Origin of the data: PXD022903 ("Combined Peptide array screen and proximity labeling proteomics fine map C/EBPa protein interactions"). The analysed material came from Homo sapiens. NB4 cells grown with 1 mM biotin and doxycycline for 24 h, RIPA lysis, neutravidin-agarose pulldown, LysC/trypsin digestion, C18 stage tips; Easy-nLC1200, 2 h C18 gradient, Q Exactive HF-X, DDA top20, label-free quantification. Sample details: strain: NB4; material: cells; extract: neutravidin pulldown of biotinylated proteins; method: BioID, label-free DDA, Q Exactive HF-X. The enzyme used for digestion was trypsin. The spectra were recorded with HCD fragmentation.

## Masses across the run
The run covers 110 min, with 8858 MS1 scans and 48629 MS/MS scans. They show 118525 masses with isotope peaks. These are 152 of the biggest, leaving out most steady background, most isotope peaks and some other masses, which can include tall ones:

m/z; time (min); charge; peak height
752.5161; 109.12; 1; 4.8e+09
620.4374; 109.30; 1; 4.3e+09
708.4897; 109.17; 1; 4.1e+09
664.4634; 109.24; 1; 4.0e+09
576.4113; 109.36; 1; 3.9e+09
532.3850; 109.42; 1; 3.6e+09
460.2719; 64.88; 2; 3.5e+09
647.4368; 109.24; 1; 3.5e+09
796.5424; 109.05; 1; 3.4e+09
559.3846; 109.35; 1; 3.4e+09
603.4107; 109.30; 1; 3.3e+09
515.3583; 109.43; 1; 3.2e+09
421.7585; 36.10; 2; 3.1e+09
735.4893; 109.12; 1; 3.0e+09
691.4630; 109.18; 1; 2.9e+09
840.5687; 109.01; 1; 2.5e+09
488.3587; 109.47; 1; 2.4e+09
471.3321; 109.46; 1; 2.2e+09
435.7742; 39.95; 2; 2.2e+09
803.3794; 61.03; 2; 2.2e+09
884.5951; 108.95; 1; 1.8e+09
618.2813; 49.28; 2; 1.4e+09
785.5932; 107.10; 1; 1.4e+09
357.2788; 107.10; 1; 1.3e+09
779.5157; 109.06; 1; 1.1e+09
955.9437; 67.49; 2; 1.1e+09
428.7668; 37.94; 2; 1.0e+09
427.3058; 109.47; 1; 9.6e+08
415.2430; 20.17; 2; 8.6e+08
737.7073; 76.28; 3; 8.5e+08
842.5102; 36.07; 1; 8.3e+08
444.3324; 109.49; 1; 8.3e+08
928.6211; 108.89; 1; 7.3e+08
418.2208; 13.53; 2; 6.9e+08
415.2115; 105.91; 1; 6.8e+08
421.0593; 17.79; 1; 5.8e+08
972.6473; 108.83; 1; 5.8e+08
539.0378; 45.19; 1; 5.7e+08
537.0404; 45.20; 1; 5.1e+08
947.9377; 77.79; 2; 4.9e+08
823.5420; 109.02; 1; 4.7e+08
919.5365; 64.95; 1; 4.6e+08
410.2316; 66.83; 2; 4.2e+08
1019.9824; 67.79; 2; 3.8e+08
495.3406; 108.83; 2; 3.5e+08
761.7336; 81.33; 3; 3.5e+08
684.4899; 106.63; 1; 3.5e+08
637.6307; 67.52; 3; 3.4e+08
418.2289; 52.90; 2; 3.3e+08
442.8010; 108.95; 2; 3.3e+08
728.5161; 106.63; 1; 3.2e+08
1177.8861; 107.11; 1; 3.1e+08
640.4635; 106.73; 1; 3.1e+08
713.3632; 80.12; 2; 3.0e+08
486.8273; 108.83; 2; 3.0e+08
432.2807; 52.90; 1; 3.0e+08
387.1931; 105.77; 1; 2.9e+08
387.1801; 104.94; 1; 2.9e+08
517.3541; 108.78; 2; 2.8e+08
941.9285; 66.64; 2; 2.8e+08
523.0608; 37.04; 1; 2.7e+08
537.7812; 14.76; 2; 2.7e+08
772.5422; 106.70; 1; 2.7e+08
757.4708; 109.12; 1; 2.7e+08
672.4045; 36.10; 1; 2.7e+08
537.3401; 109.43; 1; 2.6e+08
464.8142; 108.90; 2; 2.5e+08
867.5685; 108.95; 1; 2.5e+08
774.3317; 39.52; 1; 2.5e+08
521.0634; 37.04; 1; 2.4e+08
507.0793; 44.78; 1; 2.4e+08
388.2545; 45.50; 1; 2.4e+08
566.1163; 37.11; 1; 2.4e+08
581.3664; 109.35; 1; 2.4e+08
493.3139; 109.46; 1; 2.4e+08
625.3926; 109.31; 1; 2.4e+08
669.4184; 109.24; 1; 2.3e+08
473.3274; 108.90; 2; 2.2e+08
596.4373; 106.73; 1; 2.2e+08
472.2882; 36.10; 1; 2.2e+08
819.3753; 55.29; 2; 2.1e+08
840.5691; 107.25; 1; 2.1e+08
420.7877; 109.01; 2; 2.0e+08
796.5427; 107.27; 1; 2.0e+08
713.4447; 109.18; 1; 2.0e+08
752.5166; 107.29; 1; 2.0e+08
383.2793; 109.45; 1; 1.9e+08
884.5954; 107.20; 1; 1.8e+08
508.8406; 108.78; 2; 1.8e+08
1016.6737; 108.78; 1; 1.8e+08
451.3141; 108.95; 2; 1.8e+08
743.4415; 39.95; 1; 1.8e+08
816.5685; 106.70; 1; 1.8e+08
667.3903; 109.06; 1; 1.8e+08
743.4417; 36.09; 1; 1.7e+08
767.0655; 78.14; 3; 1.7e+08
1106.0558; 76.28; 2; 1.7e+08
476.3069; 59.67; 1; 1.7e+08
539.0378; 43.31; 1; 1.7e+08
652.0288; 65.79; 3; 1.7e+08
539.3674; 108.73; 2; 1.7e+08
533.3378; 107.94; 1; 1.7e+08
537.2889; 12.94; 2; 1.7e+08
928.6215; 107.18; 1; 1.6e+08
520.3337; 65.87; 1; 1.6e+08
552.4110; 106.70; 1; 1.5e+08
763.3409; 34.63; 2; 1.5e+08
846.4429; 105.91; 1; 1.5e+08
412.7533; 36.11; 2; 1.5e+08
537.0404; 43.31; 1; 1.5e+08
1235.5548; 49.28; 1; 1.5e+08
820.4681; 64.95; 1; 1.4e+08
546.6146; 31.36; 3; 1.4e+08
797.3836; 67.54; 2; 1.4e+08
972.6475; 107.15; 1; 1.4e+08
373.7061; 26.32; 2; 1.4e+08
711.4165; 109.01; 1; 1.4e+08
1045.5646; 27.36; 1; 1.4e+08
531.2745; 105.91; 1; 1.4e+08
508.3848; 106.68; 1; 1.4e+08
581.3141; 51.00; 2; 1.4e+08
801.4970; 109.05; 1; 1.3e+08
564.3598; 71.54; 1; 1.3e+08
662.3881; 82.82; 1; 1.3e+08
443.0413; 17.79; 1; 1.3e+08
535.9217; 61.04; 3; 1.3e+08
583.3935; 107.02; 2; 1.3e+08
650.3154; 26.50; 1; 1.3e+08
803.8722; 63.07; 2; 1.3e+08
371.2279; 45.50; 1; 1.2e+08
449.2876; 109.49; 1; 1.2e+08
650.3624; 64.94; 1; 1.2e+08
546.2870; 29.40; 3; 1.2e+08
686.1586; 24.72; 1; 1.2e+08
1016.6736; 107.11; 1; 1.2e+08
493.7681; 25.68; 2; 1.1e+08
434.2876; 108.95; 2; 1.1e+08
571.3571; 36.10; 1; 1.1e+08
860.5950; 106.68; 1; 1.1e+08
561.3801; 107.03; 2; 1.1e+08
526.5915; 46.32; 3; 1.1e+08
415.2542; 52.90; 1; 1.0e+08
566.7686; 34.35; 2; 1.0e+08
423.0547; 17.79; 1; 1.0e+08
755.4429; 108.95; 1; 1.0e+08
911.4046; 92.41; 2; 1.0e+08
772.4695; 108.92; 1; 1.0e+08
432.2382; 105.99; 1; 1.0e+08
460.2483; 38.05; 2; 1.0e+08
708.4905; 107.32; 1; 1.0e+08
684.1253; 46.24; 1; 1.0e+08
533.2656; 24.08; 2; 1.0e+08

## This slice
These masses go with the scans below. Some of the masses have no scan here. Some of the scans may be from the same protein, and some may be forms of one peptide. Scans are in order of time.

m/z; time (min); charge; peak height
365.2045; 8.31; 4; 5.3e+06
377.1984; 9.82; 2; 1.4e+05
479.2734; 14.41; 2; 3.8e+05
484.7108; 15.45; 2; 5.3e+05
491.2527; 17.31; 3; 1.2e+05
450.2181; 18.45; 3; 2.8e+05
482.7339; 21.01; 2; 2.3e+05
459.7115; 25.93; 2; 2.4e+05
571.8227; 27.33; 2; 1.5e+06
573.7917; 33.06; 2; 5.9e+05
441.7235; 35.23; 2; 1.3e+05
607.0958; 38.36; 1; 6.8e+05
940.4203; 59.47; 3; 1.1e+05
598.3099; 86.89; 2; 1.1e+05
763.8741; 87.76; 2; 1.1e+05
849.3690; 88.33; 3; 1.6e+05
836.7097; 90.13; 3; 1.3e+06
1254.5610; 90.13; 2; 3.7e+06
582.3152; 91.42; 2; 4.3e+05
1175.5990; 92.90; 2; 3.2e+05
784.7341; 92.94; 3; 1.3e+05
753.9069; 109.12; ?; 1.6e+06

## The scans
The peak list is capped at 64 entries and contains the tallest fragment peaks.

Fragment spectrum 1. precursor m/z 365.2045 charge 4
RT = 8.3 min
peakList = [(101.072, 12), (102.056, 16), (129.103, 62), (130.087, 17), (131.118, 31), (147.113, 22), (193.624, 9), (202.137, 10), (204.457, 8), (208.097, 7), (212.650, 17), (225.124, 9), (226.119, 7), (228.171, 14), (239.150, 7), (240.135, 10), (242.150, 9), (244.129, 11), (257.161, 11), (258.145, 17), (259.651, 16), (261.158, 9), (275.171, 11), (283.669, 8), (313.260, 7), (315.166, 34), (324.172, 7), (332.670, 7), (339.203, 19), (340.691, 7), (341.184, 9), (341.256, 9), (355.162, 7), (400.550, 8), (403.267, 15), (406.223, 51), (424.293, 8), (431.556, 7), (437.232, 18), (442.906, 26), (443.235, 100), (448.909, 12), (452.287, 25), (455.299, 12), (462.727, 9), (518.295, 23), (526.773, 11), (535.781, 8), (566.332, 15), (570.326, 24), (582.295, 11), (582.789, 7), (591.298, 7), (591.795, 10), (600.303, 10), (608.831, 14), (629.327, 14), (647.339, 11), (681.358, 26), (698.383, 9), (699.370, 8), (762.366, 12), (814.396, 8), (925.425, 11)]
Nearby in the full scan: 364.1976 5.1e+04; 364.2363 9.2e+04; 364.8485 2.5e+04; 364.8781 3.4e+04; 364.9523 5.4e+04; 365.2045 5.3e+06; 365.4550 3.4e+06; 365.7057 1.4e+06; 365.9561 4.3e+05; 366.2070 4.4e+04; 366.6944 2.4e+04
Candidate sequences: no reliable match

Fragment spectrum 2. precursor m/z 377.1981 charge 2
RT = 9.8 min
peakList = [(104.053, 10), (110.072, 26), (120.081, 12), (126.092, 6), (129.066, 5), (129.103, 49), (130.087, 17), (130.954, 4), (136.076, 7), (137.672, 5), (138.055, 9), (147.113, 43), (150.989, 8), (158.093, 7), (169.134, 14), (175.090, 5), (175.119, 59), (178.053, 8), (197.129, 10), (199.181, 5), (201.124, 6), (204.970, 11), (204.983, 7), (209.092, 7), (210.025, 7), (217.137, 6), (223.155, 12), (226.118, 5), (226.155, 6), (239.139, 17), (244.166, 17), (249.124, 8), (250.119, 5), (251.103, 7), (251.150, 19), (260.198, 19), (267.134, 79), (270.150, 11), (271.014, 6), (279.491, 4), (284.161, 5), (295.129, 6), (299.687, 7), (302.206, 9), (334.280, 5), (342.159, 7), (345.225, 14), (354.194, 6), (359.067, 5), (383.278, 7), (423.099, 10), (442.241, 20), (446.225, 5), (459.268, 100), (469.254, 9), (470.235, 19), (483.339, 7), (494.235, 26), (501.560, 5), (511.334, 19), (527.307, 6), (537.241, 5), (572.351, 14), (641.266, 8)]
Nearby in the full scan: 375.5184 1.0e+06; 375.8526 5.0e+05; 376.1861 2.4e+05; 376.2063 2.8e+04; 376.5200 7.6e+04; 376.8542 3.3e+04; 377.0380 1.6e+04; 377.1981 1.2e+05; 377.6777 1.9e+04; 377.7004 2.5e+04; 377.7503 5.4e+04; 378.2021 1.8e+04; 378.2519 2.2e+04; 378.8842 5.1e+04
Candidate sequences: not identified

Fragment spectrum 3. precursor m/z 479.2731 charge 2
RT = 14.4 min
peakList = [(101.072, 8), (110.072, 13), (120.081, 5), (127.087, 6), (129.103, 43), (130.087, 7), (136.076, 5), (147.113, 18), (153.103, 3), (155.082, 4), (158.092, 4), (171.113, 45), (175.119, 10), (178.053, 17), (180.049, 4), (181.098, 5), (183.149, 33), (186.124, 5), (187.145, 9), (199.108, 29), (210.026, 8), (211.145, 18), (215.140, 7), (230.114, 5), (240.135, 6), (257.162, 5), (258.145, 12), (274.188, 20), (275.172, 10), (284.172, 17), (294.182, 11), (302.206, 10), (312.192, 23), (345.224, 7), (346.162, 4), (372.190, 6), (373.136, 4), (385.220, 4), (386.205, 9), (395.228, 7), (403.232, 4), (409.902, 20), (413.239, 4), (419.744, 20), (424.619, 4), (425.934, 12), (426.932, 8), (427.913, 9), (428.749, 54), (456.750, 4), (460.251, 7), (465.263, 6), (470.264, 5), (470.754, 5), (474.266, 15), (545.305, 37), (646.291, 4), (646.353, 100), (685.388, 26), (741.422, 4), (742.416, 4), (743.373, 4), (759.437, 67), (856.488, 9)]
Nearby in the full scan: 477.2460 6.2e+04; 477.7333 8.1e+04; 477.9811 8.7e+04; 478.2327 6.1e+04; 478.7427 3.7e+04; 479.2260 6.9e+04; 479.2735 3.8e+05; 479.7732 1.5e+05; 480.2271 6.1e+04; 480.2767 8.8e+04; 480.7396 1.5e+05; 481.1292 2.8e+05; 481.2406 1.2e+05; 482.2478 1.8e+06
Candidate sequences: {"TPLTAAQQK": 0.99}
Ion assignments: 147.113 y1 | 275.172 y2 | 403.232 y3 | 474.266 y4 | 545.305 y5 | 646.353 y6 | 759.437 y7 | 856.488 y8 | 428.749 y8^2 | 199.108 b2 | 312.192 b3 | 413.239 b4 | 129.103 y1-H2O | 130.087 y1-NH3 | 257.162 y2-H2O | 258.145 y2-NH3 | 385.220 y3-H2O | 386.205 y3-NH3 | 741.422 y7-H2O | 742.416 y7-NH3 | 419.744 y8-H2O^2 | 181.098 b2-H2O | 294.182 b3-H2O | 395.228 b4-H2O | 171.113 a2 | 470.264 prec-H2O^2 | 470.754 prec-NH3^2 | 183.149 int(PL-CO) | 187.145 int(LT-CO) | 211.145 int(PL) | 215.140 int(LT) | 372.190 int(TAAQ) | 101.072 imm Q

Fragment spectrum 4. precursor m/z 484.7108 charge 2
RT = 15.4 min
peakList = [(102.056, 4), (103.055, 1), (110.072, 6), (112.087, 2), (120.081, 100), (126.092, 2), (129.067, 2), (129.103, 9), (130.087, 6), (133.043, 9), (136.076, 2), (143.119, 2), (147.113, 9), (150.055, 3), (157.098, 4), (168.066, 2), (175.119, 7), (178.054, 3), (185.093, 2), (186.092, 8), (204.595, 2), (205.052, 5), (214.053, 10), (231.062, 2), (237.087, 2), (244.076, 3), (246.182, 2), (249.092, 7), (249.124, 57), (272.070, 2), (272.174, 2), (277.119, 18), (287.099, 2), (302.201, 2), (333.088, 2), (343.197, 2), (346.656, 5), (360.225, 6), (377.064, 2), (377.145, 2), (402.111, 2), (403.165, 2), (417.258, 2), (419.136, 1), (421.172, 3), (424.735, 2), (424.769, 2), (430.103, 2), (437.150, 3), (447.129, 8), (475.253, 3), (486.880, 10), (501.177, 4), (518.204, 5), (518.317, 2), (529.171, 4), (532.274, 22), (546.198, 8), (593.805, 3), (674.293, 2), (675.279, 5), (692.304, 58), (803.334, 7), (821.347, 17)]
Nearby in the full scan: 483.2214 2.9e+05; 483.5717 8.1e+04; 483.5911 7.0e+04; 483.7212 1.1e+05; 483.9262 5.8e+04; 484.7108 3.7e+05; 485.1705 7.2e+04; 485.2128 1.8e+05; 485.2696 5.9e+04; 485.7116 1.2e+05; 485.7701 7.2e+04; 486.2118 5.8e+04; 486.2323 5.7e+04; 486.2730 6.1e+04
Candidate sequences: {"FEC[+57.0215]GDNVK": 0.99}
Ion assignments: 147.113 y1 | 246.182 y2 | 360.225 y3 | 475.253 y4 | 532.274 y5 | 692.304 y6 | 346.656 y6^2 | 821.347 y7 | 277.119 b2 | 437.150 b3 | 129.103 y1-H2O | 130.087 y1-NH3 | 343.197 y3-NH3 | 674.293 y6-H2O | 675.279 y6-NH3 | 803.334 y7-H2O | 419.136 b3-H2O | 249.124 a2 | 287.099 int(GDN) | 333.088 int(C[+57.0215]GD) | 447.129 int(C[+57.0215]GDN) | 102.056 imm E | 120.081 imm F | 133.043 imm C(cam)

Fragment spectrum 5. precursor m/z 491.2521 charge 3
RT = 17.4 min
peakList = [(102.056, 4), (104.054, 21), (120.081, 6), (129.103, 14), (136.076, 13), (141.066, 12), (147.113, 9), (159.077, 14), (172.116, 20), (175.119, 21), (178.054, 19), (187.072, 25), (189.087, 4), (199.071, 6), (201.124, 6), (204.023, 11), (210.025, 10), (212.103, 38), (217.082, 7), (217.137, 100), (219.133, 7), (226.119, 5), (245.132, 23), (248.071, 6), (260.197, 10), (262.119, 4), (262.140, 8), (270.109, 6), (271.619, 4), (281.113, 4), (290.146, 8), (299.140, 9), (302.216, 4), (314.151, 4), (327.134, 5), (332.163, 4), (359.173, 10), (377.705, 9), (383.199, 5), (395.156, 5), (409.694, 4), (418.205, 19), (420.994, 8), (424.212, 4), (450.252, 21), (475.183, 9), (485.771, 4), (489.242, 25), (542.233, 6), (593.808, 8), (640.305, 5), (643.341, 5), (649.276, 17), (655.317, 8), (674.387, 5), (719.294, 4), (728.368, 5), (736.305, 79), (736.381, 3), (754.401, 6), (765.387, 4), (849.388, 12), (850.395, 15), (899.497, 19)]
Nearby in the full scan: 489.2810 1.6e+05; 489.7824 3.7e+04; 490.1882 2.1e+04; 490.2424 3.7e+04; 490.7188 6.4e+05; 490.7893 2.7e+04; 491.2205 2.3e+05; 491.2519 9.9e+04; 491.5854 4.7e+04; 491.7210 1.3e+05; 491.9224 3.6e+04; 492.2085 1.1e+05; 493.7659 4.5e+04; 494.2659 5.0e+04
Candidate sequences: {"GEVDTAPQGNKDLK": 0.99}
Ion assignments: 147.113 y1 | 260.197 y2 | 674.387 y6 | 899.497 y8 | 450.252 y8^2 | 485.771 y9^2 | 593.808 y11^2 | 643.341 y12^2 | 187.072 b2 | 129.103 y1-H2O | 159.077 a2 | 102.056 imm E

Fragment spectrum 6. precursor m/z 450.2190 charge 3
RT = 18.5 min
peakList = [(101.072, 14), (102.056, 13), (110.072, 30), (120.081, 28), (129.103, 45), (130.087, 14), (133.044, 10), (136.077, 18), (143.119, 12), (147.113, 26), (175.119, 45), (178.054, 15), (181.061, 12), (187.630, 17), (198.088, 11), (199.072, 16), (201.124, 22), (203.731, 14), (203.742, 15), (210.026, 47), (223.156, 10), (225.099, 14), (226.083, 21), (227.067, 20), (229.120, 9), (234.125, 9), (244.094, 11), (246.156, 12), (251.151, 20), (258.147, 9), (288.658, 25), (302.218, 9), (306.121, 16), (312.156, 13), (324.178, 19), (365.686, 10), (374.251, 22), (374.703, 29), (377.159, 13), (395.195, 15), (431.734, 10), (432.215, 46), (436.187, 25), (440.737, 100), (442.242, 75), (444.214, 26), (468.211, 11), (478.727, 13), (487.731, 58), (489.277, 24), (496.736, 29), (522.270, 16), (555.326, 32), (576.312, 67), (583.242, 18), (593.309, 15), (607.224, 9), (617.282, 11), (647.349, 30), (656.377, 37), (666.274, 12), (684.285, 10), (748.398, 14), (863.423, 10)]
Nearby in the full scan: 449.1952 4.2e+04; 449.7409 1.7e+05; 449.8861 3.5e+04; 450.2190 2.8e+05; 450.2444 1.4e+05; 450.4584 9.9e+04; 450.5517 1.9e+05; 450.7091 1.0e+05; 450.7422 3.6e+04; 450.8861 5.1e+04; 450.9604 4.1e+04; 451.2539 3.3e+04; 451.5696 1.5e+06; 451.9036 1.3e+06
Candidate sequences: {"QDIEDTASDAKR": 0.99}
Ion assignments: 175.119 y1 | 374.251 y3 | 187.630 y3^2 | 489.277 y4 | 576.312 y5 | 288.658 y5^2 | 647.349 y6 | 324.178 y6^2 | 748.398 y7 | 374.703 y7^2 | 863.423 y8 | 432.215 y8^2 | 496.736 y9^2 | 244.094 b2 | 487.731 y9-H2O^2 | 226.083 b2-H2O | 227.067 b2-NH3 | 468.211 b4-H2O | 583.242 b5-H2O | 684.285 b6-H2O | 101.072 a1 | 444.214 prec-H2O^3 | 102.056 imm E

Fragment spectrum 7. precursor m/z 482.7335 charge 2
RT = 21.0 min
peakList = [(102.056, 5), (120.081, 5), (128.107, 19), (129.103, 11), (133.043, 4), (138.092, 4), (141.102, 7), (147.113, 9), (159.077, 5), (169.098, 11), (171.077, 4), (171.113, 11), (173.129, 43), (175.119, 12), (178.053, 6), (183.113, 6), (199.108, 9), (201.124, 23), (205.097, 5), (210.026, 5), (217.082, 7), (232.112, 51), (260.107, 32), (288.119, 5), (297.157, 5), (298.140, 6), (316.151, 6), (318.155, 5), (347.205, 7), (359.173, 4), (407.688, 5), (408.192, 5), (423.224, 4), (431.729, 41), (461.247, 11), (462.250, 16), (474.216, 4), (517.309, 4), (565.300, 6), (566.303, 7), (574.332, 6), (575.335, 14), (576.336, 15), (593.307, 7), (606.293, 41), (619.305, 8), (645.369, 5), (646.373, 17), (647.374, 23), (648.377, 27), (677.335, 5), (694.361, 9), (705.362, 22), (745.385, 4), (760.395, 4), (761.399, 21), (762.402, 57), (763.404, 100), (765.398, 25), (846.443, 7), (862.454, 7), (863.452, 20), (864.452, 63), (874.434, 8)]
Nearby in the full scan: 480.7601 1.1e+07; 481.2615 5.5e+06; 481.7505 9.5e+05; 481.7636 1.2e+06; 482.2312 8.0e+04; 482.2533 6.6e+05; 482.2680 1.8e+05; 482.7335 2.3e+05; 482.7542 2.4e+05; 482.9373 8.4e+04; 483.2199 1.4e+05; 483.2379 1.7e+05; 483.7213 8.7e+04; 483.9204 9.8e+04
Candidate sequences: {"C[+57.0215]VVPTC[+57.0215]TK": 0.95}
Ion assignments: 147.113 y1 | 408.192 y3 | 606.293 y5 | 705.362 y6 | 260.107 b2 | 359.173 b3 | 129.103 y1-H2O | 133.043 a1 | 232.112 a2 | 474.216 prec-NH3^2

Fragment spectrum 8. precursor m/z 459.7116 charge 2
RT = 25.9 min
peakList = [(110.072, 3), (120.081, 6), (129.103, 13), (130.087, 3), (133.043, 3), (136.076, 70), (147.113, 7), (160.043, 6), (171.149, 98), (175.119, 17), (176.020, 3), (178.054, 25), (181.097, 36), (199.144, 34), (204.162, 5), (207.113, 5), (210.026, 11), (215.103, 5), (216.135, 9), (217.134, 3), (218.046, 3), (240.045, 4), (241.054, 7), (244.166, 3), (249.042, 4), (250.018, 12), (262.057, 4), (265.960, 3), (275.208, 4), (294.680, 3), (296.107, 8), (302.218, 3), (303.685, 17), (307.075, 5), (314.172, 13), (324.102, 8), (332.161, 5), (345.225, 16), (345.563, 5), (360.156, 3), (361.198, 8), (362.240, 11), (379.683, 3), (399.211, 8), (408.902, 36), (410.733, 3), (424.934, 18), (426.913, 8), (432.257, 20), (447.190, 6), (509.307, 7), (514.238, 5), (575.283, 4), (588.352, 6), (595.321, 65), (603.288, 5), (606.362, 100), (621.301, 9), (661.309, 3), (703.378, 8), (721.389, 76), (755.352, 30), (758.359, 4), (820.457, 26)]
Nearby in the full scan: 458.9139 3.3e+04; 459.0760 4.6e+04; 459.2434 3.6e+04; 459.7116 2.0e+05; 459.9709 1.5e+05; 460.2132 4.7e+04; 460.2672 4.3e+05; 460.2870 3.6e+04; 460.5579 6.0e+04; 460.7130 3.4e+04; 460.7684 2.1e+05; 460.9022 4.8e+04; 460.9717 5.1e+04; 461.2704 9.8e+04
Candidate sequences: {"YC[+57.0215]YSGIR": 0.98}
Ion assignments: 175.119 y1 | 345.225 y3 | 432.257 y4 | 595.321 y5 | 755.352 y6 | 324.102 b2 | 296.107 a2 | 133.043 imm C(cam) | 136.076 imm Y
Looks chimeric with: VVDPFSKK (2+), giving 147.113 y1 | 199.144 b2 | 275.208 y2 | 314.172 b3 | 362.240 y3 | 509.307 y4 | 606.362 y5 | 721.389 y6 | 820.457 y7

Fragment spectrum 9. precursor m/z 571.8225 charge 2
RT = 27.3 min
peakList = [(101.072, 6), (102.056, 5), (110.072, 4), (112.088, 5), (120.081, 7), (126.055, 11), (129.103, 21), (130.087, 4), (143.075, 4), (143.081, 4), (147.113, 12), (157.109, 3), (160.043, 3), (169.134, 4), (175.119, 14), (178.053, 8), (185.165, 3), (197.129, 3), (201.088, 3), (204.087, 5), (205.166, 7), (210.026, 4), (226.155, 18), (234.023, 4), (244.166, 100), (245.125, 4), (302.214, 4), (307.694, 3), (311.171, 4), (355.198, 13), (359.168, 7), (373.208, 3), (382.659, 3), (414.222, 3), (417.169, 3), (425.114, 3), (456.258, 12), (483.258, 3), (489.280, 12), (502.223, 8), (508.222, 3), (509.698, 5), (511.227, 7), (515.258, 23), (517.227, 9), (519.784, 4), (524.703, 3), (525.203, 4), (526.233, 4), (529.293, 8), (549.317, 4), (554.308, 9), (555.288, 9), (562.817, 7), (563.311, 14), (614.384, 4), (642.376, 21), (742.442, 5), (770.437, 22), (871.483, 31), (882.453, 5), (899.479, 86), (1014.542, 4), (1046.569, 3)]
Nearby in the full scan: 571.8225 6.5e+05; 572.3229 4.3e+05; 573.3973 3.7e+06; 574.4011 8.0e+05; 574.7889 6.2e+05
Candidate sequences: {"RVC[+57.0215]LIQEPK": 0.99}
Ion assignments: 147.113 y1 | 244.166 y2 | 373.208 y3 | 529.293 b4 | 642.376 b5 | 770.437 b6 | 899.479 b7 | 129.103 y1-H2O | 130.087 y1-NH3 | 226.155 y2-H2O | 355.198 y3-H2O | 483.258 y4-H2O | 882.453 b7-NH3 | 614.384 a5 | 742.442 a6 | 871.483 a7 | 562.817 prec-H2O^2 | 563.311 prec-NH3^2 | 101.072 imm Q | 102.056 imm E | 112.088 imm R-NH3

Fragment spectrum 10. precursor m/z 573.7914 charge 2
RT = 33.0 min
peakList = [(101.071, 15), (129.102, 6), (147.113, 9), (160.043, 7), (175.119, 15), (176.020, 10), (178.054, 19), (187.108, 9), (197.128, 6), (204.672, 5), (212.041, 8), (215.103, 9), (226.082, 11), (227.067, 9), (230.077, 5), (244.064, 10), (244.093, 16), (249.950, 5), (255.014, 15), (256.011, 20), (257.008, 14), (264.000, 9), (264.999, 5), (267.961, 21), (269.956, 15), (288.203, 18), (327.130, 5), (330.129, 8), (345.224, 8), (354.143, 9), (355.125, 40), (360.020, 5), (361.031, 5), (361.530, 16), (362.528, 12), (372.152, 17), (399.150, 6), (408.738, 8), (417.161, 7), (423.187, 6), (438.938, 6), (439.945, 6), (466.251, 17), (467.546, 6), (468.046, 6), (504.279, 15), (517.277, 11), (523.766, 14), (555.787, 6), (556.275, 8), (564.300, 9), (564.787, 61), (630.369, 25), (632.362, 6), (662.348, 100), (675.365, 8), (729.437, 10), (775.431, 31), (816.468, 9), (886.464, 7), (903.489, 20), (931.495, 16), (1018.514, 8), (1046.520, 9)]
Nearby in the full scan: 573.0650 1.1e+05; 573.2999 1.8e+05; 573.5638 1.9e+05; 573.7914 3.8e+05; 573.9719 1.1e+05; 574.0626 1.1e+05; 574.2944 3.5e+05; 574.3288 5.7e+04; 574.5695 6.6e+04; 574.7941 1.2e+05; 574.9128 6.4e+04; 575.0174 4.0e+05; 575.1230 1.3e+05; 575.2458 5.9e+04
Candidate sequences: {"QDQISASELR": 0.99}
Ion assignments: 175.119 y1 | 288.203 y2 | 504.279 y4 | 662.348 y6 | 775.431 y7 | 903.489 y8 | 1018.514 y9 | 244.093 b2 | 372.152 b3 | 886.464 y8-NH3 | 226.082 b2-H2O | 227.067 b2-NH3 | 354.143 b3-H2O | 355.125 b3-NH3 | 101.071 a1 | 564.787 prec-H2O^2

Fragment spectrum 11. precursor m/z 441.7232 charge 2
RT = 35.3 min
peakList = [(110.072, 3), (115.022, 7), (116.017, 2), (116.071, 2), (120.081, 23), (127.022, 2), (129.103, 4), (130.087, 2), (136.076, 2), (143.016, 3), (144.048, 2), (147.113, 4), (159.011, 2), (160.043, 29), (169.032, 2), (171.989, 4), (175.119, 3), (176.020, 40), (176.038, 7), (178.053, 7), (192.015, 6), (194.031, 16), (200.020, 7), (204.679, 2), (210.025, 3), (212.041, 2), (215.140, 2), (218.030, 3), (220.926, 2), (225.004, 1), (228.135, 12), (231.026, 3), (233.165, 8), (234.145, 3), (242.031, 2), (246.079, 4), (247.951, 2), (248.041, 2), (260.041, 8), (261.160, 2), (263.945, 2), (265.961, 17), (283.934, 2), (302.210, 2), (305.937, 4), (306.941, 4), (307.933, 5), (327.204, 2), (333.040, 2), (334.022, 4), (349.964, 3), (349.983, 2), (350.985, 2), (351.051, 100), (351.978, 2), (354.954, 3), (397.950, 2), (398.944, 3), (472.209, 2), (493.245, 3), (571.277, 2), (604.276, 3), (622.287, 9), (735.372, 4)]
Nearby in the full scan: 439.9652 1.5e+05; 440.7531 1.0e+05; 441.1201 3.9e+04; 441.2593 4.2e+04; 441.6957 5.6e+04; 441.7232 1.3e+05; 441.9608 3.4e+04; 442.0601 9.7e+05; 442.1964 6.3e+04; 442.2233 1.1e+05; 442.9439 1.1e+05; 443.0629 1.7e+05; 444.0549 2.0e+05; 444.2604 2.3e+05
Candidate sequences: {"FLEMQSK": 0.90}
Ion assignments: 147.113 y1 | 234.145 y2 | 493.245 y4 | 622.287 y5 | 735.372 y6 | 261.160 b2 | 129.103 y1-H2O | 130.087 y1-NH3 | 604.276 y5-H2O | 233.165 a2 | 120.081 imm F

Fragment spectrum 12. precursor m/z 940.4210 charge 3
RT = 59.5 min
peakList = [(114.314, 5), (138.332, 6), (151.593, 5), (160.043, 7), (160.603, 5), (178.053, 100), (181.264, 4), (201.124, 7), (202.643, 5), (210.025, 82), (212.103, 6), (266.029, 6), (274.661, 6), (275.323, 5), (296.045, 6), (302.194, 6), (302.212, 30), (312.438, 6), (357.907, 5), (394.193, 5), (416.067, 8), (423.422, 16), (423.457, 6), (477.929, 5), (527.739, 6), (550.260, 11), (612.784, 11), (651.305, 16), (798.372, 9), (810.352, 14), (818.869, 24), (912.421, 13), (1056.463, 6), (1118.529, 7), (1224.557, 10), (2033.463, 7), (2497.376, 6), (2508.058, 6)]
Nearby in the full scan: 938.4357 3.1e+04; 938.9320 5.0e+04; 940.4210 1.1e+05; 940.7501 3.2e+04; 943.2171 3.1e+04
Candidate sequences: {"TVENGLC[+57.0215]SSSFPNSGGPSQNFTSNSSR with an M+1 precursor": 0.85}
Ion assignments: 550.260 y5 | 651.305 y6 | 798.372 y7 | 912.421 y8 | 1224.557 y11 | 612.784 y11^2 | 818.869 y16^2 | 201.124 b2 | 810.352 y16-NH3^2 | 212.103 int(GGP)

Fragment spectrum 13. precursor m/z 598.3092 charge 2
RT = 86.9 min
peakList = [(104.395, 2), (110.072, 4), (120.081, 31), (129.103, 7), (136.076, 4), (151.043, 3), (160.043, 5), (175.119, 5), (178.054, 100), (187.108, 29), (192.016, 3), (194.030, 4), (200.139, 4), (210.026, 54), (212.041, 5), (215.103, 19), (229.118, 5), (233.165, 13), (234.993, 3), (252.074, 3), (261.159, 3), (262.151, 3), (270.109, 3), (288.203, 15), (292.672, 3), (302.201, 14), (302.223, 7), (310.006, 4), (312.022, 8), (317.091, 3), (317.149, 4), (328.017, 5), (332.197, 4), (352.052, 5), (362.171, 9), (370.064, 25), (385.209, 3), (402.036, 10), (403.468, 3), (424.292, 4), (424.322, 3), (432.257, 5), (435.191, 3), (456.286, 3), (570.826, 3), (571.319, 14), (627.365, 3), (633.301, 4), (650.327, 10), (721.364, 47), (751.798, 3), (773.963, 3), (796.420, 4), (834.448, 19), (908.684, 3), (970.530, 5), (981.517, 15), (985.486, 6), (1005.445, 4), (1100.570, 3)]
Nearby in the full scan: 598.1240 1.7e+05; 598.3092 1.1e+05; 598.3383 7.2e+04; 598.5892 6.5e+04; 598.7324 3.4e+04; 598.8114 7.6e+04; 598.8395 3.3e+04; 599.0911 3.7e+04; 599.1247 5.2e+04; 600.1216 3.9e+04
Candidate sequences: {"DVFLAW[+31.9898]VASR": 0.90}
Ion assignments: 175.119 y1 | 262.151 y2 | 432.257 y4 | 650.327 y5 | 721.364 y6 | 834.448 y7 | 981.517 y8 | 215.103 b2 | 362.171 b3 | 633.301 y5-NH3 | 187.108 a2 | 332.197 int(FLA) | 120.081 imm F

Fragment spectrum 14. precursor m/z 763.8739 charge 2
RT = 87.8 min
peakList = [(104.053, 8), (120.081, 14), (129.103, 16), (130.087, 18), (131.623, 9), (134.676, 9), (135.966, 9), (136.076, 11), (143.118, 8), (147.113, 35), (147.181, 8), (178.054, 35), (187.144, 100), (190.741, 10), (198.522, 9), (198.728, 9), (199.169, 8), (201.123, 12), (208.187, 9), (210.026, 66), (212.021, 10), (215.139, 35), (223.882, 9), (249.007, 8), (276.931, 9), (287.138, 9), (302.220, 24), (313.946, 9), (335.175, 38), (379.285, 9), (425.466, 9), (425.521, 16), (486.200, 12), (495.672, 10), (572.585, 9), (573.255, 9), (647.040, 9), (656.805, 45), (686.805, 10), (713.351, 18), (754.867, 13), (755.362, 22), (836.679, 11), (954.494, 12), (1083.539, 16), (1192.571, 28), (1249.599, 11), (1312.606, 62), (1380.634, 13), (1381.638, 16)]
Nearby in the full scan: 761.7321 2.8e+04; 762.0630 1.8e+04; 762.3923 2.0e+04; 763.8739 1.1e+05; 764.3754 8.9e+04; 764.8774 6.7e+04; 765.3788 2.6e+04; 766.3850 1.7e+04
Candidate sequences: {"TLNDELEIIEGMK with a sodium ion in place of a proton (+21.982 Da) (unlocalised)": 0.90}
Ion assignments: 147.113 y1 | 335.175 y3 | 486.200 y4 | 954.494 y8 | 1083.539 y9 | 1312.606 y11 | 656.805 y11^2 | 713.351 y12^2 | 215.139 b2 | 573.255 b5 | 1192.571 b10 | 1249.599 b11 | 1380.634 b12 | 129.103 y1-H2O | 130.087 y1-NH3 | 187.144 a2 | 754.867 prec-H2O^2 | 755.362 prec-NH3^2 | 104.053 imm M | 1381.638 b12+i

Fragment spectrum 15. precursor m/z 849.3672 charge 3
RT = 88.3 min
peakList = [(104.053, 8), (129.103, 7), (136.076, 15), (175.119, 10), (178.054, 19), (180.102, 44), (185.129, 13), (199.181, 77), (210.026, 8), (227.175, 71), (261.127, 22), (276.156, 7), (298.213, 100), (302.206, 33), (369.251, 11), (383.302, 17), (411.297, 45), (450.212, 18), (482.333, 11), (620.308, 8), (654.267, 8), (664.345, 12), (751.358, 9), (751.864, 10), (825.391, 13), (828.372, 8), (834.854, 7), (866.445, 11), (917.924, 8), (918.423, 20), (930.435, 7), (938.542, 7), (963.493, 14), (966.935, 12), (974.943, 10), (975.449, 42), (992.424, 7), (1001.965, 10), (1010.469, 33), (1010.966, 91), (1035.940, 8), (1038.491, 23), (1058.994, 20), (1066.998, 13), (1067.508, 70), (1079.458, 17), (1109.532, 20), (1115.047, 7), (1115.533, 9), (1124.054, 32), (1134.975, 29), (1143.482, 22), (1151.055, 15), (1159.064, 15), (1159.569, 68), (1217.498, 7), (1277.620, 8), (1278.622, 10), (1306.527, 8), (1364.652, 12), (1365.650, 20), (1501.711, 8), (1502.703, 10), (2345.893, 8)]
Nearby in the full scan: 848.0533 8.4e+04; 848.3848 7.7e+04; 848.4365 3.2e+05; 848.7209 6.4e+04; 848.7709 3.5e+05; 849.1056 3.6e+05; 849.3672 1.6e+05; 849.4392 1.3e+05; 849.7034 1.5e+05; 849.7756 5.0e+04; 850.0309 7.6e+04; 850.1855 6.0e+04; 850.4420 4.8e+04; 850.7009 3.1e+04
Candidate sequences: {"IM[+15.9949]QSSSEVGYDAMAGDFVNMVEK, carrying a sodium ion in place of a proton (+21.982 Da) at an undetermined site": 0.90}
Ion assignments: 276.156 y2 | 620.308 y5 | 866.445 y7 | 1038.491 y9 | 1109.532 y10 | 834.854 y15^2 | 992.424 y18^2 | 1035.940 y19^2 | 1079.458 y20^2 | 1143.482 y21^2 | 261.127 b2 | 1306.527 b12 | 129.103 y1-H2O | 1134.975 y21-NH3^2 | 104.053 imm M | 136.076 imm Y

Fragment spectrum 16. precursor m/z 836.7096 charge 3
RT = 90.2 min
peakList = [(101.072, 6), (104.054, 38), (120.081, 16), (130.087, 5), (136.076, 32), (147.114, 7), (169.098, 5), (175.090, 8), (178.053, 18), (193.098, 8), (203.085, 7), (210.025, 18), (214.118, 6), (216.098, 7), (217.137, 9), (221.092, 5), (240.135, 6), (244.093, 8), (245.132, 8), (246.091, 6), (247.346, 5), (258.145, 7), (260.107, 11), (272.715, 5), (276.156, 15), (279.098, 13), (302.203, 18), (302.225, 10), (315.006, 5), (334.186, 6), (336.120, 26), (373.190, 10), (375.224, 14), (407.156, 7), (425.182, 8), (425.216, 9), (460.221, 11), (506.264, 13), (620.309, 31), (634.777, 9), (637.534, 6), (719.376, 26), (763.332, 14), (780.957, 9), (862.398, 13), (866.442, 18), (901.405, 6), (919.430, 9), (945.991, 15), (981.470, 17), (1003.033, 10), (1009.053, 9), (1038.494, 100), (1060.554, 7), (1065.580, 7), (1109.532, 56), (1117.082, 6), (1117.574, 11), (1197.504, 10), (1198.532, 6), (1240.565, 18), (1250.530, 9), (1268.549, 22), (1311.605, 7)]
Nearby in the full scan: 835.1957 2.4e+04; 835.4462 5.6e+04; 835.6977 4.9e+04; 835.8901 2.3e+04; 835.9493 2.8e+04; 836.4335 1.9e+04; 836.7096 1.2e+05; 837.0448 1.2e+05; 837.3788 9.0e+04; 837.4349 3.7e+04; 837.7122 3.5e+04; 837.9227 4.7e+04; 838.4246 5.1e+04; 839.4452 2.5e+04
Compared with scan 15, this peptide measures about 37.97 Da lighter. Shared peaks include scan 15's y2, y5, y7, y9 and y10. Shifted by that mass: that scan's b12 to 1268.549.
Candidate sequences: {"IMQSSSEVGYDAMAGDFVNMVEK": 0.99}
Ion assignments: 147.114 y1 | 276.156 y2 | 375.224 y3 | 506.264 y4 | 620.309 y5 | 719.376 y6 | 866.442 y7 | 981.470 y8 | 1038.494 y9 | 1109.532 y10 | 1240.565 y11 | 1311.605 y12 | 245.132 b2 | 373.190 b3 | 460.221 b4 | 763.332 b7 | 862.398 b8 | 1197.504 b11 | 1268.549 b12 | 130.087 y1-NH3 | 258.145 y2-H2O | 425.216 y7-NH3^2 | 901.405 b9-H2O | 1250.530 b12-H2O | 217.137 a2 | 175.090 int(AM-CO) | 193.098 int(GY-CO) | 203.085 int(AM) | 214.118 int(VN) | 216.098 int(QS) | 221.092 int(GY) | 244.093 int(AGD) | 246.091 int(NM) | 260.107 int(MQ) | 279.098 int(YD) | 336.120 int(GYD) | 407.156 int(GYDA) | 101.072 imm Q | 104.054 imm M | 120.081 imm F | 136.076 imm Y

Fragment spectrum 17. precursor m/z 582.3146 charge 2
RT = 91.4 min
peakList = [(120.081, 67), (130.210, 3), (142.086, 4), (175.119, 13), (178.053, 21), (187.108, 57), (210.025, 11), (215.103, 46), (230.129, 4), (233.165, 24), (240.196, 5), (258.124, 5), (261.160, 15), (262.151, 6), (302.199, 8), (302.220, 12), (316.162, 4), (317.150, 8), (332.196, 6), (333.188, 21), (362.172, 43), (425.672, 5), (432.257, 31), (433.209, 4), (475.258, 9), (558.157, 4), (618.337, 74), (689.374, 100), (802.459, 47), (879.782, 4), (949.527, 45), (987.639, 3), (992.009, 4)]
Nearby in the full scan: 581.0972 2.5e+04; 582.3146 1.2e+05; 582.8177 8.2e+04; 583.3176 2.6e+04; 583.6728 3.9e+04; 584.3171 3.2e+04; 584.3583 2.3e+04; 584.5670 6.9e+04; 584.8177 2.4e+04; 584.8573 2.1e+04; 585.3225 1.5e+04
Compared with scan 13, this peptide measures about 31.99 Da lighter. The peaks in common include scan 13's b2, b3, y1, y2 and y4. Shifted by that mass: that scan's y5 to 618.337, y6 to 689.374, y7 to 802.459, y8 to 949.527.
Candidate sequences: {"DVFLAWVASR": 0.99}
Ion assignments: 175.119 y1 | 262.151 y2 | 333.188 y3 | 432.257 y4 | 618.337 y5 | 689.374 y6 | 802.459 y7 | 949.527 y8 | 215.103 b2 | 362.172 b3 | 475.258 b4 | 316.162 y3-NH3 | 187.108 a2 | 230.129 int(AW-CO) | 233.165 int(FL-CO) | 258.124 int(AW) | 261.160 int(FL) | 332.196 int(FLA) | 120.081 imm F

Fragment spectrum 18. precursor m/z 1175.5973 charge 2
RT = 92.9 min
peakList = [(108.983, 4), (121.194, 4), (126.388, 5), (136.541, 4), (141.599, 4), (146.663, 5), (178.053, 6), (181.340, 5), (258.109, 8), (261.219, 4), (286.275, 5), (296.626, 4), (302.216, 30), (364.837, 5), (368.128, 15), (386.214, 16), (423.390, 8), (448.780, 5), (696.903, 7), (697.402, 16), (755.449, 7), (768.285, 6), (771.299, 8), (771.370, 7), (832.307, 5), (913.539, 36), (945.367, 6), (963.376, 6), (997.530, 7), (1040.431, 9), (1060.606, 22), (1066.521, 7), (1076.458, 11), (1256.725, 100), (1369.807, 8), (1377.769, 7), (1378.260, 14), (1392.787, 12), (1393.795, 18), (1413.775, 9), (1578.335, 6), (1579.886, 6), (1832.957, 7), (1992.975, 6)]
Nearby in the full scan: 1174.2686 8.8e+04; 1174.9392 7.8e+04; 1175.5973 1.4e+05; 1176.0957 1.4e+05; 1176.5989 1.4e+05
Candidate sequences: {"TSSIEEC[+57.0215]SSLPVFPTNDLLLK": 0.90}
Ion assignments: 913.539 y8 | 1060.606 y9 | 1256.725 y11 | 1369.807 y12 | 1832.957 y16 | 258.109 b3-H2O | 963.376 b9-H2O | 1076.458 b10-H2O

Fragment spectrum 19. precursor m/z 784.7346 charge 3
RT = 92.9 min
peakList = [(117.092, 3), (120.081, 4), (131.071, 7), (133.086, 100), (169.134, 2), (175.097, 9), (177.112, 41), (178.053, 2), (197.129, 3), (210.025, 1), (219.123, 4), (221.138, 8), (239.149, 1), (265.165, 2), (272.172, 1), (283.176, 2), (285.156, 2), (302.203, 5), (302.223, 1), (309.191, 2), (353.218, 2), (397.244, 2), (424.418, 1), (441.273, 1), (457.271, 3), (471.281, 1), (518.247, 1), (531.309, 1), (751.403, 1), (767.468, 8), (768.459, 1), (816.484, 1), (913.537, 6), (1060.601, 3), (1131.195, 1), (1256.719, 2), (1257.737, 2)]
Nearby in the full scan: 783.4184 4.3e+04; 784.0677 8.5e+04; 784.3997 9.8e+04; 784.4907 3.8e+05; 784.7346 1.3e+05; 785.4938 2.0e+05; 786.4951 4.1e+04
Candidate sequences: {"TSSIEEC[+57.0215]SSLPVFPTNDLLLK with an M+2 precursor": 0.90}
Ion assignments: 816.484 y7 | 913.537 y8 | 457.271 y8^2 | 1060.601 y9 | 1256.719 y11 | 518.247 b5 | 120.081 imm F

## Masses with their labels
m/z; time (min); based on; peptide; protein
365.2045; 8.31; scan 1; unassigned; -
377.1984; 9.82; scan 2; unassigned; -
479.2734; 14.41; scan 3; TPLTAAQQK; CIC
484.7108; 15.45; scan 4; FEC[+57.0215]GDNVK; ZNF292
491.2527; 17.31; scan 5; GEVDTAPQGNKDLK; RFX5
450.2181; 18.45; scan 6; QDIEDTASDAKR; RFX5
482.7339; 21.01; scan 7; C[+57.0215]VVPTC[+57.0215]TK; ZNF292
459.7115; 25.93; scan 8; YC[+57.0215]YSGIR; RFX5 (or a close relative)
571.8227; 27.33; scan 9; RVC[+57.0215]LIQEPK; SUGP2
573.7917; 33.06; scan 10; QDQISASELR; ZNF292
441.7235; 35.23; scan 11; FLEMQSK; ZNF292
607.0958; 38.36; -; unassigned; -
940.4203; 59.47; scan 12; TVENGLC[+57.0215]SSSFPNSGGPSQNFTSNSSR with an M+1 precursor; ZNF292
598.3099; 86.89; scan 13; DVFLAW[+31.9898]VASR; TOX4
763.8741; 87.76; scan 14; TLNDELEIIEGMK with a sodium ion in place of a proton (+21.982 Da); the site is not settled; HSPD1
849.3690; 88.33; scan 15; IM[+15.9949]QSSSEVGYDAMAGDFVNMVEK, carrying a sodium ion in place of a proton (+21.982 Da) at an undetermined site; HSPD1
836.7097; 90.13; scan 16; IMQSSSEVGYDAMAGDFVNMVEK; HSPD1
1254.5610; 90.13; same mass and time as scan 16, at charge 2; IMQSSSEVGYDAMAGDFVNMVEK; HSPD1
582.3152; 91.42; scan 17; DVFLAWVASR; TOX4
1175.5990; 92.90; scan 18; TSSIEEC[+57.0215]SSLPVFPTNDLLLK; ZNF292
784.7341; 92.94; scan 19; TSSIEEC[+57.0215]SSLPVFPTNDLLLK with an M+2 precursor; ZNF292
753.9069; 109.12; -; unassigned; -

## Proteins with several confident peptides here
- Scans 4, 7, 10, 11, 12, 18 and 19: 6 peptides of Zinc finger protein 292 (ZNF292, O60281). These scans cover residues 714-720, 902-911, 1048-1055, 1558-1605 and 1949-1956 of its 2723 residues.
- Scans 5, 6 and 8: 3 peptides of DNA-binding protein RFX5 (RFX5, P48382). These scans cover residues 159-165, 453-464 and 583-596 of its 616 residues. 1 of the peptides could also come from a close relative.
- Scans 14, 15 and 16: 2 peptides of 60 kDa heat shock protein, mitochondrial (HSPD1, P10809). These scans cover residues 206-218 and 494-516 of its 573 residues.